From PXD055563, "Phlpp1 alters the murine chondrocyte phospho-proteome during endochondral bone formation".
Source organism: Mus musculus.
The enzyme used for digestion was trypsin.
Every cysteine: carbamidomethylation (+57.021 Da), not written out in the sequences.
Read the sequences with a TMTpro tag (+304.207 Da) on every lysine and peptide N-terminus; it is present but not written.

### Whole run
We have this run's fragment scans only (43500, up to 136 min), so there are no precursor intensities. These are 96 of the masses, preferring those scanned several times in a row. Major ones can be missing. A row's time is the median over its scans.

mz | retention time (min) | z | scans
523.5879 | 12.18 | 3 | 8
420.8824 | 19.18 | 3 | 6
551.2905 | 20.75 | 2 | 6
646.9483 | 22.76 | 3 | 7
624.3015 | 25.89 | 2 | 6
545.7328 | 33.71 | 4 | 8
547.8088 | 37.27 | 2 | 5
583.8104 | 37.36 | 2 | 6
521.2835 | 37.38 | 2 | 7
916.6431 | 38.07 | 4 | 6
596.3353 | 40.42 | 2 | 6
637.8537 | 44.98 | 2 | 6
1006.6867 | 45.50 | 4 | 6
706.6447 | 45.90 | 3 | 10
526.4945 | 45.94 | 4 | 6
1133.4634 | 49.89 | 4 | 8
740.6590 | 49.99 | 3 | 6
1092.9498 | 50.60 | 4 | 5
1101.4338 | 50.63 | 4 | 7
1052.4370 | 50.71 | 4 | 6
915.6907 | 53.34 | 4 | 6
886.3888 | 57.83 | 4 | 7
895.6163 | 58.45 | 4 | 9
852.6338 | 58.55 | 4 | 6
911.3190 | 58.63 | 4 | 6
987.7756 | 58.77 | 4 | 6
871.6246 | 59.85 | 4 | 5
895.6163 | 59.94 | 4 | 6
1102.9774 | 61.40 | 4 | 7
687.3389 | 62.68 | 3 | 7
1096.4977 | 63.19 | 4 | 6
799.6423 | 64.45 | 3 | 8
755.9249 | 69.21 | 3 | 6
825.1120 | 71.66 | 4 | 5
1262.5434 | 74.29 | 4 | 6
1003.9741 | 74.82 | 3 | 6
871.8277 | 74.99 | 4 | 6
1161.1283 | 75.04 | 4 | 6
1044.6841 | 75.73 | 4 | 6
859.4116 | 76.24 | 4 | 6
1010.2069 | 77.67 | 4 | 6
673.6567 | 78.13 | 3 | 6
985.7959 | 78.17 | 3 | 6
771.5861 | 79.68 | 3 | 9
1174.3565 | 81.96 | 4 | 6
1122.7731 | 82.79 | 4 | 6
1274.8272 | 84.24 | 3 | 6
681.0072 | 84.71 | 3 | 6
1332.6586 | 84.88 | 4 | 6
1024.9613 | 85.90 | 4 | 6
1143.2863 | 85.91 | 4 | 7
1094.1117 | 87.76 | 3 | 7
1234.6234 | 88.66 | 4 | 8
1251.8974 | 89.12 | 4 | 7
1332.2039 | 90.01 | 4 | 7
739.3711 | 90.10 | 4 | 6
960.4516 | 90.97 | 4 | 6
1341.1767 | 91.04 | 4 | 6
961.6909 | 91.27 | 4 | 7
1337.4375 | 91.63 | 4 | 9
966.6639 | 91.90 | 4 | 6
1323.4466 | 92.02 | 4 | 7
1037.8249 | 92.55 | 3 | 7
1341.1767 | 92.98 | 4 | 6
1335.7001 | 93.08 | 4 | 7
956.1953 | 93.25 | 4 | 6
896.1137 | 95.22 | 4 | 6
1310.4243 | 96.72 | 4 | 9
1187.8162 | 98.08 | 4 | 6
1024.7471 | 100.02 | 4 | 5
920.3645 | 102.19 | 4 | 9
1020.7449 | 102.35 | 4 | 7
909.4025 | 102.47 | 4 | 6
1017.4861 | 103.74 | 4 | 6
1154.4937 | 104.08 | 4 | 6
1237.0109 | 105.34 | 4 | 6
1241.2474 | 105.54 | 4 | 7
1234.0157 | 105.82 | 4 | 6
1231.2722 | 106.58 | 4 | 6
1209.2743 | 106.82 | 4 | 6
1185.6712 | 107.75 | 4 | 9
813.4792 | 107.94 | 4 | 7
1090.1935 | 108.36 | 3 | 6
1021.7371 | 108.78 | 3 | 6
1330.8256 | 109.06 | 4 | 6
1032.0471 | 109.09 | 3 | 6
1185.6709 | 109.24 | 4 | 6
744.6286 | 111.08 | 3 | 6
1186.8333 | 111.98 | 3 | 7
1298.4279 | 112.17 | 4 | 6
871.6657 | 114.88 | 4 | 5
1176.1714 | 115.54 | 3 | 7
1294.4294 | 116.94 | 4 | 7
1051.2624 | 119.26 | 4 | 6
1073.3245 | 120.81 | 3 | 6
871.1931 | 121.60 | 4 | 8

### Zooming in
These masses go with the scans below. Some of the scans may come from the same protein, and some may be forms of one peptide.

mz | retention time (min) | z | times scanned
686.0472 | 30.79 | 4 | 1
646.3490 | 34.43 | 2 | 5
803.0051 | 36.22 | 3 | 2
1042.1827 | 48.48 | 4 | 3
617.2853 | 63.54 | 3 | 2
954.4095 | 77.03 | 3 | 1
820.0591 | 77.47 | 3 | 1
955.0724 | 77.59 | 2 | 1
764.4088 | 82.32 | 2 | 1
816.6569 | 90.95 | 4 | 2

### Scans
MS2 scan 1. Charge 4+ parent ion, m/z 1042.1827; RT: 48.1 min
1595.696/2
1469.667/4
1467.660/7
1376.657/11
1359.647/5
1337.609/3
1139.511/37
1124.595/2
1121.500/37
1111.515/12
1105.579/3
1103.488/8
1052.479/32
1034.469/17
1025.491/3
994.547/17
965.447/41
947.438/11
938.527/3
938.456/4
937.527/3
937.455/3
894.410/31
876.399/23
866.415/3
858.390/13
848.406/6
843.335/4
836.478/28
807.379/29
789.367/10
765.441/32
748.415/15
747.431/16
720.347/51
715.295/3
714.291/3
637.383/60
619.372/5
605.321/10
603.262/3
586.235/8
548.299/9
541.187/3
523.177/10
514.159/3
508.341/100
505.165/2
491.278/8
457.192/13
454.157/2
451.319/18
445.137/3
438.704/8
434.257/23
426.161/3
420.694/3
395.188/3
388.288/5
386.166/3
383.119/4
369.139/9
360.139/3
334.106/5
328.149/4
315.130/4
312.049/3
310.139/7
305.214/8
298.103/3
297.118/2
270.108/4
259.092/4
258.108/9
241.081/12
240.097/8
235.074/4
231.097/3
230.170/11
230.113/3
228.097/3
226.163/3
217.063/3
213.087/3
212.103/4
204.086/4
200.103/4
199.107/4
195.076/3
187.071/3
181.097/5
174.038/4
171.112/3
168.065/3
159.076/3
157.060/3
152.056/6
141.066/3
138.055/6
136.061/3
Best match: EGGGDSSASSPTEEEQEQGEM(ox)SACS(ph)DEGTAQEGK
Confidence in the match: likely, 75%
Could also be: EGGGDSSASSPTEEEQEQGEM(ox)S(ph)ACSDEGTAQEGK - unlikely, 25%
Assignments for the first candidate: y2 = 508.341 | y3 = 637.383 | b5 = 720.347 | b8 = 965.447 | b10 = 1139.511 | b10-H2O = 1121.500 | y4 = 765.441 | b9 = 1052.479 | b7 = 894.410 | b6 = 807.379 | y5 = 836.478 | b1 = 434.257 | b7-H2O = 876.399 | y1 = 451.319 | y7 = 994.547 | b9-H2O = 1034.469 | y4-H2O = 747.431 | y4-NH3 = 748.415 | PTEE internal = 457.192 | EE-H2O internal = 241.081 | a10 = 1111.515 | b8-H2O = 947.438 | b6-H2O = 789.367 | b4 = 605.321 | EQ internal = 258.108 | b3 = 548.299 | PTEEE internal = 586.235 | b2 = 491.278 | intact tag = 305.214 | EQ-H2O internal = 240.097 | y11-H3PO4 = 1467.660 | PTE-H2O internal = 310.139 | y3-H2O = 619.372 | PT-H2O internal = 181.097 | GEM(ox) internal = 334.106 | EQG internal = 315.130 | AQ internal = 200.103 | PTE internal = 328.149 | PT internal = 199.107 | EE internal = 259.092 | GTA-H2O internal = 212.103 | M(ox)S internal = 235.074 | TE-H2O internal = 213.087 | a7 = 866.415 | QEQ internal = 386.166 | PT-CO internal = 171.112 | SA internal = 159.076 | GE internal = 187.071 | a8 = 937.455 | y6 isotope = 938.527 | y8-H2O = 1105.579 | TE internal = 231.097 | PTEEEQ internal = 714.291 | y1^2 = 226.163 | SA-H2O internal = 141.066 | y6 = 937.527 | M(ox)S-H2O internal = 217.063 | TEE internal = 360.139 | GTA internal = 230.113 | b12 = 1337.609 | b14 = 1595.696 | EQG-H2O internal = 297.118

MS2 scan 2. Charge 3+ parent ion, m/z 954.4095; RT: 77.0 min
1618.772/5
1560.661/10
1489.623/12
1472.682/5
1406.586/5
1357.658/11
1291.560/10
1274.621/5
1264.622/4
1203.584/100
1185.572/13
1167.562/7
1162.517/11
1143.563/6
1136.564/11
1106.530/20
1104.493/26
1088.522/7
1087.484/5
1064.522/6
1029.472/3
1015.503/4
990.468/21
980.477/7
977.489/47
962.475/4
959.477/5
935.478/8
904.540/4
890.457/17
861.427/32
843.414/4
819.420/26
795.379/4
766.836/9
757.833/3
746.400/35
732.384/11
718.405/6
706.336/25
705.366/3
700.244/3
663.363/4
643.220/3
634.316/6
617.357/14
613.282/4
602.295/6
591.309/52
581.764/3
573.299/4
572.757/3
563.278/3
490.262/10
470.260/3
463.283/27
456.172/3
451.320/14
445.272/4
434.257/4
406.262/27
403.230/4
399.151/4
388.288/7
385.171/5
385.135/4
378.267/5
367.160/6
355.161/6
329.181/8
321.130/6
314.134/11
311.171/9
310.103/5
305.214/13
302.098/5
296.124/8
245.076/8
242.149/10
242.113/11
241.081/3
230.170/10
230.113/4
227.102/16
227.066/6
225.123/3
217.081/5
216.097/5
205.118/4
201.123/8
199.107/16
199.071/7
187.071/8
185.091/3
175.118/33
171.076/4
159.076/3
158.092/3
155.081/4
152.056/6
Best match: TGPGEDEDGEDT(ph)APESALDTSLDR
Confidence in the match: confident, 99%
Assignments: y11 = 1203.584 | y5 = 591.309 | y9 = 977.489 | b5 = 746.400 | y1 = 175.118 | b6 = 861.427 | b2 = 463.283 | b1 = 406.262 | y7 = 819.420 | y6 = 706.336 | b7 = 990.468 | y10 = 1106.530 | y8 = 890.457 | PE-CO internal = 199.107 | PE internal = 227.102 | b4 = 617.357 | y11-H2O = 1185.572 | intact tag = 305.214 | b12-H3PO4 = 1489.623 | b9 = 1162.517 | PES internal = 314.134 | y13-H3PO4 = 1357.658 | b10 = 1291.560 | y4 = 490.262 | b13-H3PO4 = 1560.661 | ED internal = 245.076 | SL internal = 201.123 | GE internal = 187.071 | PES-H2O internal = 296.124 | ES-H2O internal = 199.071 | y10-H2O = 1088.522 | y11^2 = 602.295 | a5 = 718.405 | ED-H2O internal = 227.066 | y14-H3PO4 = 1472.682 | APES internal = 385.171 | b11 = 1406.586 | y9-H2O = 959.477 | GED internal = 302.098 | ES internal = 217.081 | a1 = 378.267 | b8-H2O = 1087.484 | y12 = 1274.621 | b6-H2O = 843.414 | y5-H2O = 573.299 | y3 = 403.230 | PESALD internal = 613.282 | PGED internal = 399.151 | GP internal = 155.081 | b2-H2O = 445.272 | a7 = 962.475 | SA internal = 159.076 | y1-NH3 = 158.092 | PGEDED internal = 643.220

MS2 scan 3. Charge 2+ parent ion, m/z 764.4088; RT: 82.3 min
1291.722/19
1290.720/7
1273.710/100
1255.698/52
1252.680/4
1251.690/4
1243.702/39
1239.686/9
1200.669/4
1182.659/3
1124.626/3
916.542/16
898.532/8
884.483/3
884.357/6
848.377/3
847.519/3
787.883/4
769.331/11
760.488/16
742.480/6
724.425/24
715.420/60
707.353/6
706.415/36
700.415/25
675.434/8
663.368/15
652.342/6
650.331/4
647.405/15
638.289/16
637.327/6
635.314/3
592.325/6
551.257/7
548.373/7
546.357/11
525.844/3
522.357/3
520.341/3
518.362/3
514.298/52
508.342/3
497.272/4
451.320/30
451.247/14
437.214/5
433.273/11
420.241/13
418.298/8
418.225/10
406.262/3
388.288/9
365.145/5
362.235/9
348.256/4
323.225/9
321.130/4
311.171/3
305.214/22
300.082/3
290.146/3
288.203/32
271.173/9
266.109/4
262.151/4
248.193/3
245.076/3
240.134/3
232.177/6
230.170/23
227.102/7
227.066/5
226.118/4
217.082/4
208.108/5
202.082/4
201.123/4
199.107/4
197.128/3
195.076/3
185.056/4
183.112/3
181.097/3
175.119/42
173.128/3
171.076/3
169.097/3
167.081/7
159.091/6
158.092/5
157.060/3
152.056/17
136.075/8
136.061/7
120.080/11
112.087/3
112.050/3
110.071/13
Best match: GALTLSS(ph)PEIR
Confidence in the match: confident, 98%
Assignments: precursor-H3PO4^2 = 715.420 | y4 = 514.298 | y1 = 175.119 | y2 = 288.203 | intact tag = 305.214 | b5 = 760.488 | b7-H3PO4 = 916.542 | b4 = 647.405 | b2 = 433.273 | b3 = 546.357 | y2-NH3 = 271.173 | b1 = 362.235 | b5-H2O = 742.480 | y1-NH3 = 158.092 | y4-NH3 = 497.272 | b6 = 847.519 | y8-H3PO4 = 884.483 | immonium R-NH3 = 112.087 | a3 = 518.362

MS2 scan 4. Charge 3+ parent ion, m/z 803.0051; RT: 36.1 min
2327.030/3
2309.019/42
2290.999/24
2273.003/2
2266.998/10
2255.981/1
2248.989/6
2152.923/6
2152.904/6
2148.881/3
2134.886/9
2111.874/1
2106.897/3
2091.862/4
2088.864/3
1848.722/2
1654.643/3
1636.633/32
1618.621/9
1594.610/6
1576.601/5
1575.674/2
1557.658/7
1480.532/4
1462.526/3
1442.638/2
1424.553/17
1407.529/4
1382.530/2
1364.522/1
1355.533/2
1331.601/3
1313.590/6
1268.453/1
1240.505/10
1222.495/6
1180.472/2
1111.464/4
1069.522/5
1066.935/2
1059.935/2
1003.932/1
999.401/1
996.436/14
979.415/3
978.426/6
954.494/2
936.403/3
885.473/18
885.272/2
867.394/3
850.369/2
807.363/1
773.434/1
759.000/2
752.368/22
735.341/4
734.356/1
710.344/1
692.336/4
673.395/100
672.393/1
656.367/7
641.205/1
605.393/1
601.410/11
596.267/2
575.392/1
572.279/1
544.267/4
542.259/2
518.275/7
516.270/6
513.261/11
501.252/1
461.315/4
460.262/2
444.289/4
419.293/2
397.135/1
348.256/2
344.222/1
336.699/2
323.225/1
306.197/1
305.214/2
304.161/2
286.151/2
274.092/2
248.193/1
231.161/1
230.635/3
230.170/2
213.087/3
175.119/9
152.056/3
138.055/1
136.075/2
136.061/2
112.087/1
Best match: RPDPDS(ph)DEDEDYERER
Confidence in the match: confident, 99%
Assignments: b3 = 673.395 | y13-H3PO4 = 1636.633 | y5 = 752.368 | b5 = 885.473 | y11-H3PO4 = 1424.553 | y7 = 996.436 | y9 = 1240.505 | y1 = 175.119 | b3-NH3 = 656.367 | b11-H3PO4 = 1557.658 | y7-H2O = 978.426 | y9-H2O = 1222.495 | b9-H3PO4 = 1313.590 | b7-H3PO4 = 1069.522 | y8 = 1111.464 | b1 = 461.315 | y5-NH3 = 735.341 | y6 = 867.394 | PD internal = 213.087 | y7-NH3 = 979.415 | y3^2 = 230.635 | y2 = 304.161 | y6-NH3 = 850.369 | b6-H3PO4 = 954.494 | y15-H3PO4 = 1848.722 | immonium Y = 136.075 | y10 = 1355.533 | y2-H2O = 286.151 | y3 = 460.262 | intact tag = 305.214 | b10-H3PO4 = 1442.638 | y4-NH3 = 572.279 | immonium R-NH3 = 112.087 | b1^2 = 231.161 | y5-H2O = 734.356

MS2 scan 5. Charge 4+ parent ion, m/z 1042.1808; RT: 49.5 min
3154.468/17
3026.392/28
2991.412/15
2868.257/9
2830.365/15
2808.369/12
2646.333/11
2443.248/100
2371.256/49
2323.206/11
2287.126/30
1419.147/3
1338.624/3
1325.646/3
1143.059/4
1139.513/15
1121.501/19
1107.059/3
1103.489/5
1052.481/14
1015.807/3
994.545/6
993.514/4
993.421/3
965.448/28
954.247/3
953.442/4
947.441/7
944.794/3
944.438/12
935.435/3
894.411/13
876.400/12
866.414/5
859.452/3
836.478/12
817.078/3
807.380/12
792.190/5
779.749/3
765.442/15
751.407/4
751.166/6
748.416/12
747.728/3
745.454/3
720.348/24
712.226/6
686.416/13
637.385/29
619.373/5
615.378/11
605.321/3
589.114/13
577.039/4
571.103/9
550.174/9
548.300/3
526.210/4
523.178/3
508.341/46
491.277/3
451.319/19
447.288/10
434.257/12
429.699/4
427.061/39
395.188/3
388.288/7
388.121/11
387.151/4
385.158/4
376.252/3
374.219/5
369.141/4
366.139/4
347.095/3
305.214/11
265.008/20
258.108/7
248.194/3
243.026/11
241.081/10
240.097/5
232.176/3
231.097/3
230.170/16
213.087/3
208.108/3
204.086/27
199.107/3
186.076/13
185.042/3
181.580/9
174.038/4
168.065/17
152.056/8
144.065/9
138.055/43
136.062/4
Best match: EGGGDSSASSPTEEEQEQGEM(ox)S(ph)ACSDEGTAQEGK
Confidence in the match: possible, 50%
Could also be: EGGGDSSASSPT(ph)EEEQEQGEM(ox)SACSDEGTAQEGK - unlikely, 30%; EGGGDSSASS(ph)PTEEEQEQGEM(ox)SACSDEGTAQEGK - unlikely, 5%; EGGGDSSASSPTEEEQEQGEM(ox)SACS(ph)DEGTAQEGK - unlikely, 5%
Assignments for the first candidate: y2 = 508.341 | y3 = 637.385 | b8 = 965.448 | b5 = 720.348 | y1 = 451.319 | b10-H2O = 1121.501 | b10 = 1139.513 | y4 = 765.442 | b9 = 1052.481 | b7 = 894.411 | y5 = 836.478 | b7-H2O = 876.400 | b6 = 807.380 | y4-NH3 = 748.416 | b1 = 434.257 | intact tag = 305.214 | b8-H2O = 947.441 | y7 = 994.545 | y4-H2O^2 = 374.219 | y3-H2O = 619.373 | a7 = 866.414 | EEQ internal = 387.151 | EEQ-H2O internal = 369.141 | b2 = 491.277 | b4 = 605.321 | b3 = 548.300 | y10 = 1325.646

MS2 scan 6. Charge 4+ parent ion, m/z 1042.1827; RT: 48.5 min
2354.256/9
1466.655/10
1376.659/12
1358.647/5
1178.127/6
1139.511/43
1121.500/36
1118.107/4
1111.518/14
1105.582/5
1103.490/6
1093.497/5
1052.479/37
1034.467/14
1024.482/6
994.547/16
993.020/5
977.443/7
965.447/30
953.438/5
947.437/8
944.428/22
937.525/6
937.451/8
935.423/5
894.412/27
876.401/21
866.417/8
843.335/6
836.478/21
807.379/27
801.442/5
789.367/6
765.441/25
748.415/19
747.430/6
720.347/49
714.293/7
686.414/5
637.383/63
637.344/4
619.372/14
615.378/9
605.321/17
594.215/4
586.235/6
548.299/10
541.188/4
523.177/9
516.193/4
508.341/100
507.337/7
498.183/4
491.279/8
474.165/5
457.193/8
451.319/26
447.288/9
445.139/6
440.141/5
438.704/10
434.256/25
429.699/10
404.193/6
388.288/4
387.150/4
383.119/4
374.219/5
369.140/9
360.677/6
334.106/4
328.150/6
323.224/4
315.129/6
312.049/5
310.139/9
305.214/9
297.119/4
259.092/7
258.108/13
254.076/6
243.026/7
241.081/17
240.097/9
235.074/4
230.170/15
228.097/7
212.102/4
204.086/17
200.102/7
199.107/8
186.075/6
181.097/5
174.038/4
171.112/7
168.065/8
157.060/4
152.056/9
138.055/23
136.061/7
Best match: EGGGDSSASSPTEEEQEQGEM(ox)S(ph)ACSDEGTAQEGK
Confidence in the match: possible, 55%
Could also be: EGGGDSSASSPTEEEQEQGEM(ox)SACS(ph)DEGTAQEGK - possible, 40%
Assignments for the first candidate: y2 = 508.341 | y3 = 637.383 | b5 = 720.347 | b10 = 1139.511 | b9 = 1052.479 | b10-H2O = 1121.500 | b8 = 965.447 | b6 = 807.379 | b7 = 894.412 | y1 = 451.319 | y4 = 765.441 | b1 = 434.256 | y5 = 836.478 | b7-H2O = 876.401 | y4-NH3 = 748.415 | EE-H2O internal = 241.081 | b4 = 605.321 | y7 = 994.547 | a10 = 1111.518 | b9-H2O = 1034.467 | y3-H2O = 619.372 | EQ internal = 258.108 | b3 = 548.299 | b13 = 1466.655 | EEQ-H2O internal = 369.140 | PTE-H2O internal = 310.139 | intact tag = 305.214 | EQ-H2O internal = 240.097 | b8-H2O = 947.437 | PTEE internal = 457.193 | PT internal = 199.107 | a7 = 866.417 | b2 = 491.279 | a8 = 937.451 | EE internal = 259.092 | AQ internal = 200.102 | PTEEEQ internal = 714.293 | PT-CO internal = 171.112 | PTE internal = 328.150 | b6-H2O = 789.367 | EQG internal = 315.129 | PTEEE internal = 586.235 | a9 = 1024.482 | y4-H2O = 747.430 | y6 = 937.525 | y8-H2O = 1105.582 | y4-H2O^2 = 374.219 | PT-H2O internal = 181.097 | EEQ internal = 387.150 | GEM(ox) internal = 334.106 | EEEQ internal = 516.193 | EQG-H2O internal = 297.119

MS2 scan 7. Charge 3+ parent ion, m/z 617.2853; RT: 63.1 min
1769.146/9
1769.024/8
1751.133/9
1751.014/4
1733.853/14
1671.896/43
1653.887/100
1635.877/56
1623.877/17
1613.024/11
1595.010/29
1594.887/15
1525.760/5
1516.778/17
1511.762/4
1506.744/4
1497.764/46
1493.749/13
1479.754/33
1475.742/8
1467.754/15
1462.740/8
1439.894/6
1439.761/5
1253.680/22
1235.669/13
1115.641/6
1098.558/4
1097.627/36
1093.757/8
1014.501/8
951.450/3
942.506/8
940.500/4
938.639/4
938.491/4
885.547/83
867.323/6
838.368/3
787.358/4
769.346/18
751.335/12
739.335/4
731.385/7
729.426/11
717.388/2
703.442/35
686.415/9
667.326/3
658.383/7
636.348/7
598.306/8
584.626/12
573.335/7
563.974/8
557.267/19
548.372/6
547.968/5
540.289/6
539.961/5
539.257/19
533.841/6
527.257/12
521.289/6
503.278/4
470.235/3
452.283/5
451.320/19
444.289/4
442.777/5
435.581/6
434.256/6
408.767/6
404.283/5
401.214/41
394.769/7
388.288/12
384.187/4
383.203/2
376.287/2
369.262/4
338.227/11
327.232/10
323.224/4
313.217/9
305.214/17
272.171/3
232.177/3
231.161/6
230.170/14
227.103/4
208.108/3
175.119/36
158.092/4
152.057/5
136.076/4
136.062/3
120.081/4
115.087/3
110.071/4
Best match: RLEIS(ph)PDSS(ph)PER
Confidence in the match: probable, 95%
Assignments: b5-H3PO4 = 885.547 | y3 = 401.214 | b7-H3PO4 = 1097.627 | y1 = 175.119 | b3 = 703.442 | y5-H3PO4 = 557.267 | y7-H3PO4 = 769.346 | intact tag = 305.214 | precursor-H3PO4^3 = 584.626 | b3-NH3 = 686.415 | b7^2 = 598.306 | b1^2 = 231.161 | b4^2 = 408.767 | y7 = 867.323 | y3-NH3 = 384.187 | y1-NH3 = 158.092 | y4-H3PO4 = 470.235 | b11^2 = 838.368 | y3-H2O = 383.203

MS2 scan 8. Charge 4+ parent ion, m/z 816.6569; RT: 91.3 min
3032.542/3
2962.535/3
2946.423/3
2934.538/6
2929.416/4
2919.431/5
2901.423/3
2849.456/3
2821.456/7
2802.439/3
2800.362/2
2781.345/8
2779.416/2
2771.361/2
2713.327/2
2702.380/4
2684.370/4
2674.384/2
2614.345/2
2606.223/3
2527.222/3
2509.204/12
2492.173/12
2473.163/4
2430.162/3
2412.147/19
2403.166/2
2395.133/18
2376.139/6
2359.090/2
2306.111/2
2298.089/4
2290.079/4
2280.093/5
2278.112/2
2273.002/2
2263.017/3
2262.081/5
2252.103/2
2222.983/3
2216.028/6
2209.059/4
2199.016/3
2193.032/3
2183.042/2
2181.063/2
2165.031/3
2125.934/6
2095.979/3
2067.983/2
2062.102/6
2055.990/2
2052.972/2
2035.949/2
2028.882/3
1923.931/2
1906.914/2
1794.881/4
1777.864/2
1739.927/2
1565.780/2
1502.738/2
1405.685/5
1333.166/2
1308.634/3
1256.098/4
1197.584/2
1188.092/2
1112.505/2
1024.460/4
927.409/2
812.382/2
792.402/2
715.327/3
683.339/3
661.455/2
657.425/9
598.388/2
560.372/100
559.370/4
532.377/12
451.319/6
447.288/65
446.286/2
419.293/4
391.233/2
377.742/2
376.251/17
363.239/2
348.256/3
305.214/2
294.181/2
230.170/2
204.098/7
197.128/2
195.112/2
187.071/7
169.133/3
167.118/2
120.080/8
Best match: AAIPPPVYEEPDRPRS(ph)PTGPSNSFLAN
Confidence in the match: likely, 80%
Could also be: AAIPPPVYEEPDRPRSPTGPS(ph)NSFLAN - unlikely, 5%
Assignments for the first candidate: b3 = 560.372 | b2 = 447.288 | y22-H3PO4 = 2412.147 | b1 = 376.251 | y23-H3PO4 = 2509.204 | a3 = 532.377 | b4 = 657.425 | immonium F = 120.080 | y2 = 204.098 | y2-NH3 = 187.071 | y20-H3PO4 = 2216.028 | b16-H3PO4 = 2062.102 | b23-H3PO4 = 2702.380 | y17-H3PO4 = 1794.881 | a2 = 419.293 | b24-H2O = 2929.416 | b24-H3PO4 = 2849.456 | b25-H3PO4 = 2962.535 | PPVYEE internal = 715.327 | PPPVYE internal = 683.339 | a1 = 348.256 | PV-CO internal = 169.133 | b22 = 2713.327 | PPPV internal = 391.233 | PP internal = 195.112 | b23 = 2800.362 | y18-H3PO4 = 1923.931 | intact tag = 305.214 | PPV internal = 294.181 | PP-CO internal = 167.118 | y19-H3PO4 = 2052.972 | b13 = 1739.927 | PV internal = 197.128

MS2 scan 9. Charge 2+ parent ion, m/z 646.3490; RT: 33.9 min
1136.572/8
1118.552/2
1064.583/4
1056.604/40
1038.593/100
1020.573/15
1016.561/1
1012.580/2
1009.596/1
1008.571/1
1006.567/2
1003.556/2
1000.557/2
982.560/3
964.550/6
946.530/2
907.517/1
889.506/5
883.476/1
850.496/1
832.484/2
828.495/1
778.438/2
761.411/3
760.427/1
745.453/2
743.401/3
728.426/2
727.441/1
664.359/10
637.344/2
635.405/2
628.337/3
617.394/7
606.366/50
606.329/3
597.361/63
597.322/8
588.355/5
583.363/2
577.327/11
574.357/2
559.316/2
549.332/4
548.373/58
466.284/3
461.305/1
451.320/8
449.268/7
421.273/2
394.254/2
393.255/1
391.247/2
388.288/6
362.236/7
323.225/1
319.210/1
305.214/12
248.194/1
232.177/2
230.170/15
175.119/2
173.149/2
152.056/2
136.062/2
Best match: GSGGT(ph)PK
Confidence in the match: probable, 90%
Assignments: precursor-H3PO4^2 = 597.361 | y2 = 548.373 | intact tag = 305.214 | y1 = 451.320 | b2 = 449.268 | b1 = 362.236 | b6-H3PO4 = 743.401 | y6-H3PO4 = 832.484 | a2 = 421.273 | y5-H3PO4 = 745.453 | precursor-H2O^2 = 637.344

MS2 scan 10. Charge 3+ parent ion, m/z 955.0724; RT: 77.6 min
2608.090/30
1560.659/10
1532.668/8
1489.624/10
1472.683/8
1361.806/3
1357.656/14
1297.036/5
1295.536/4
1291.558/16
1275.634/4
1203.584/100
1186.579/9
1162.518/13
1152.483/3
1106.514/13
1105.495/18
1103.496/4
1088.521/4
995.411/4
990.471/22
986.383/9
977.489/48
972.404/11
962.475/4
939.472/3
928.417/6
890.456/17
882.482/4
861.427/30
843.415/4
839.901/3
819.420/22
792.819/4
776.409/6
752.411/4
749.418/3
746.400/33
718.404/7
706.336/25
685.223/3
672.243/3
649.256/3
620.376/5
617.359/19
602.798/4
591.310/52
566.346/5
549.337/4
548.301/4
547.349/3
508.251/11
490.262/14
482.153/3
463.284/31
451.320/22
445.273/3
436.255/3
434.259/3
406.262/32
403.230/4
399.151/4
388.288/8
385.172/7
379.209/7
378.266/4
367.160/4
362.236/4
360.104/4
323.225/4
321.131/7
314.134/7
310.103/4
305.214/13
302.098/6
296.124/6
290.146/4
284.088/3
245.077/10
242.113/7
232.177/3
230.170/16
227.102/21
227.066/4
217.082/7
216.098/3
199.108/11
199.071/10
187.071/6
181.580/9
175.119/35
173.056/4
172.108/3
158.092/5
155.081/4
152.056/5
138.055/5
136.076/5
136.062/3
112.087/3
Best match: TGPGEDEDGEDT(ph)APESALDTSLDR as its M+2 isotope
Confidence in the match: probable, 90%
Assignments: y11 = 1203.584 | y5 = 591.310 | y9 = 977.489 | y1 = 175.119 | b5 = 746.400 | b1 = 406.262 | b2 = 463.284 | b6 = 861.427 | y6 = 706.336 | y7 = 819.420 | b7 = 990.471 | PE internal = 227.102 | b4 = 617.359 | b8 = 1105.495 | y8 = 890.456 | b10 = 1291.558 | y13-H3PO4 = 1357.656 | y4 = 490.262 | intact tag = 305.214 | b9 = 1162.518 | PE-CO internal = 199.108 | b13-H3PO4 = 1560.659 | ES-H2O internal = 199.071 | ED internal = 245.077 | b12-H3PO4 = 1489.624 | y14-H3PO4 = 1472.683 | a5 = 718.404 | PES internal = 314.134 | APES internal = 385.172 | ES internal = 217.082 | PES-H2O internal = 296.124 | GE internal = 187.071 | GED internal = 302.098 | y1-NH3 = 158.092 | y3 = 403.230 | b6-H2O = 843.415 | y2 = 290.146 | a7 = 962.475 | y10-H2O = 1088.521 | DG internal = 173.056 | ED-H2O internal = 227.066 | a1 = 378.266 | DED internal = 360.104 | PGED internal = 399.151 | GP internal = 155.081 | GED-H2O internal = 284.088 | b2-H2O = 445.273 | immonium R-NH3 = 112.087

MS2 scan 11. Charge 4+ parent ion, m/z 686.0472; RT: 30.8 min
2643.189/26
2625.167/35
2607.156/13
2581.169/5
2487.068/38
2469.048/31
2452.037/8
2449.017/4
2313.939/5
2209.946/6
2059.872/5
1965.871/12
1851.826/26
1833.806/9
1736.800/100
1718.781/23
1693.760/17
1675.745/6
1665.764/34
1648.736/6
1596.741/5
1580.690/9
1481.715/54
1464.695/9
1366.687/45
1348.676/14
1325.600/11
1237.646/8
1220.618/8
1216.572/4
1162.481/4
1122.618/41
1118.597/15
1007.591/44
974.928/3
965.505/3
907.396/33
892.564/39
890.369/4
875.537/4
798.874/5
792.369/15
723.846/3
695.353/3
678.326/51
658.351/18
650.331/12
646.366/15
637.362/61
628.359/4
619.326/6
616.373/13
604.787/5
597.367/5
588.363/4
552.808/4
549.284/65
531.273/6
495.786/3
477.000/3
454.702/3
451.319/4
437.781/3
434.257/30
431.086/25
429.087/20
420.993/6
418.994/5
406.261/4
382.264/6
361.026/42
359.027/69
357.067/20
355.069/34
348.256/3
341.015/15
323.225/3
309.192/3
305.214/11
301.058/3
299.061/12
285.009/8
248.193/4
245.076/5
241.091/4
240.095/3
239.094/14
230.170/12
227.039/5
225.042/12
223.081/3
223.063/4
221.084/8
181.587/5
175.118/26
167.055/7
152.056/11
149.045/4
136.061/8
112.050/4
Best match: EDENDAS(ph)DDEDDDEKRR
Confidence in the match: confident, 99%
Assignments: y12-H3PO4 = 1736.800 | b2 = 549.284 | y9 = 1481.715 | b3 = 678.326 | y8 = 1366.687 | y5 = 1007.591 | y6 = 1122.618 | y4 = 892.564 | y11-H3PO4 = 1665.764 | b5 = 907.396 | b1 = 434.257 | y1 = 175.118 | y13-H3PO4 = 1851.826 | b4 = 792.369 | y8-H2O = 1348.676 | a3 = 650.331 | y14-H3PO4 = 1965.871 | intact tag = 305.214 | y9-NH3 = 1464.695 | y7 = 1237.646 | y7-NH3 = 1220.618 | y7^2 = 619.326 | y16-H3PO4 = 2209.946 | y3^2 = 382.264 | b2-H2O = 531.273 | y10^2 = 798.874 | DE internal = 245.076 | y10 = 1596.741 | y4-NH3 = 875.537 | b5-NH3 = 890.369 | a1 = 406.261 | b8-H3PO4 = 1162.481 | y6-H2O^2 = 552.808 | y4-H2O^2 = 437.781 | y5-NH3^2 = 495.786

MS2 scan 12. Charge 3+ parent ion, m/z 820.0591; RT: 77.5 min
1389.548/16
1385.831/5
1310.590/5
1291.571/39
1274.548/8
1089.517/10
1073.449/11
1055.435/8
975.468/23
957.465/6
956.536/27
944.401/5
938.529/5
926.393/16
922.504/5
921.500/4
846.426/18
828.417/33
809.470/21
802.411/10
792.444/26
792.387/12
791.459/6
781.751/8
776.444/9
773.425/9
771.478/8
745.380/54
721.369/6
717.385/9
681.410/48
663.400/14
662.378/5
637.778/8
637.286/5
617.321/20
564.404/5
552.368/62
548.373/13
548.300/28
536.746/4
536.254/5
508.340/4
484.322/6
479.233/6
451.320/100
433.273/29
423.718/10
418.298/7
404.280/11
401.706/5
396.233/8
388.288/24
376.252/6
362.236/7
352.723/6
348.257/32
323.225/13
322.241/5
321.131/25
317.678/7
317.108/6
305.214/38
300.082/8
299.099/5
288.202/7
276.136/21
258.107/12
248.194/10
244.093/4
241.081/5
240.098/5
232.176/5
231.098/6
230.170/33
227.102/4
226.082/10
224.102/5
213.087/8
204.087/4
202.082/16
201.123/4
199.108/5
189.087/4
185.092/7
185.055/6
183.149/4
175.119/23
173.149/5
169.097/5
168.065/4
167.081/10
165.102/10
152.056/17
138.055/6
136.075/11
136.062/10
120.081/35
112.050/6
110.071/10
Best match: QDS(ph)QTENSDIFQETK
Confidence in the match: confident, 99%
Assignments: y1 = 451.320 | y2 = 552.368 | b4-H3PO4 = 745.380 | y3 = 681.410 | b9-H3PO4 = 1291.571 | intact tag = 305.214 | immonium F = 120.081 | b1 = 433.273 | b2 = 548.300 | y5 = 956.536 | y4-NH3 = 792.444 | b6-H3PO4 = 975.468 | y4 = 809.470 | FQ internal = 276.136 | b3-H3PO4 = 617.321 | b5-H3PO4 = 846.426 | b5-H2O = 926.393 | NS internal = 202.082 | b9 = 1389.548 | y3-H2O = 663.400 | QE internal = 258.107 | b6 = 1073.449 | EN-H2O internal = 226.082 | b7-H3PO4 = 1089.517 | b6-H2O = 1055.435 | TE-H2O internal = 213.087 | y4-H2O^2 = 396.233 | y4-H2O = 791.459 | TE internal = 231.098 | NSD internal = 317.108 | NSD-H2O internal = 299.099 | QE-H2O internal = 240.098 | y5-H2O = 938.529 | b5 = 944.401 | EN internal = 244.093

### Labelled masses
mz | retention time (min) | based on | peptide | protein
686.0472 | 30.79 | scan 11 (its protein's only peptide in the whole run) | EDENDAS(ph)DDEDDDEKRR | Paxbp1 (rests on one peptide)
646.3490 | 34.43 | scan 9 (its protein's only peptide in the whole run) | GSGGT(ph)PK | Cmtr1 (rests on one peptide)
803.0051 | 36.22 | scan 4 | RPDPDS(ph)DEDEDYERER | Rbm17
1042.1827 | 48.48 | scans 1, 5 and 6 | EGGGDSSASSPTEEEQEQGEM(ox)SACS(ph)DEGTAQEGK (site uncertain) | Marcksl1
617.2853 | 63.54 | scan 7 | RLEIS(ph)PDSS(ph)PER | Pkp2
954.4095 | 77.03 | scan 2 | TGPGEDEDGEDT(ph)APESALDTSLDR | Inf2
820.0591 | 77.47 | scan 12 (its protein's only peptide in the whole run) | QDS(ph)QTENSDIFQETK | Trip11 (rests on one peptide)
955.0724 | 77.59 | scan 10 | TGPGEDEDGEDT(ph)APESALDTSLDR as its M+2 isotope | Inf2
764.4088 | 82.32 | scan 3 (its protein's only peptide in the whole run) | GALTLSS(ph)PEIR | Dis3 (rests on one peptide)
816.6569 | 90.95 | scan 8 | AAIPPPVYEEPDRPRS(ph)PTGPSNSFLAN (site uncertain) | Rbm17

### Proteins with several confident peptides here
- Scans 4 and 8: 2 peptides of Splicing factor 45 (Rbm17, Q8JZX4). These scans cover residues 150-165 and 207-233 of its 405 residues.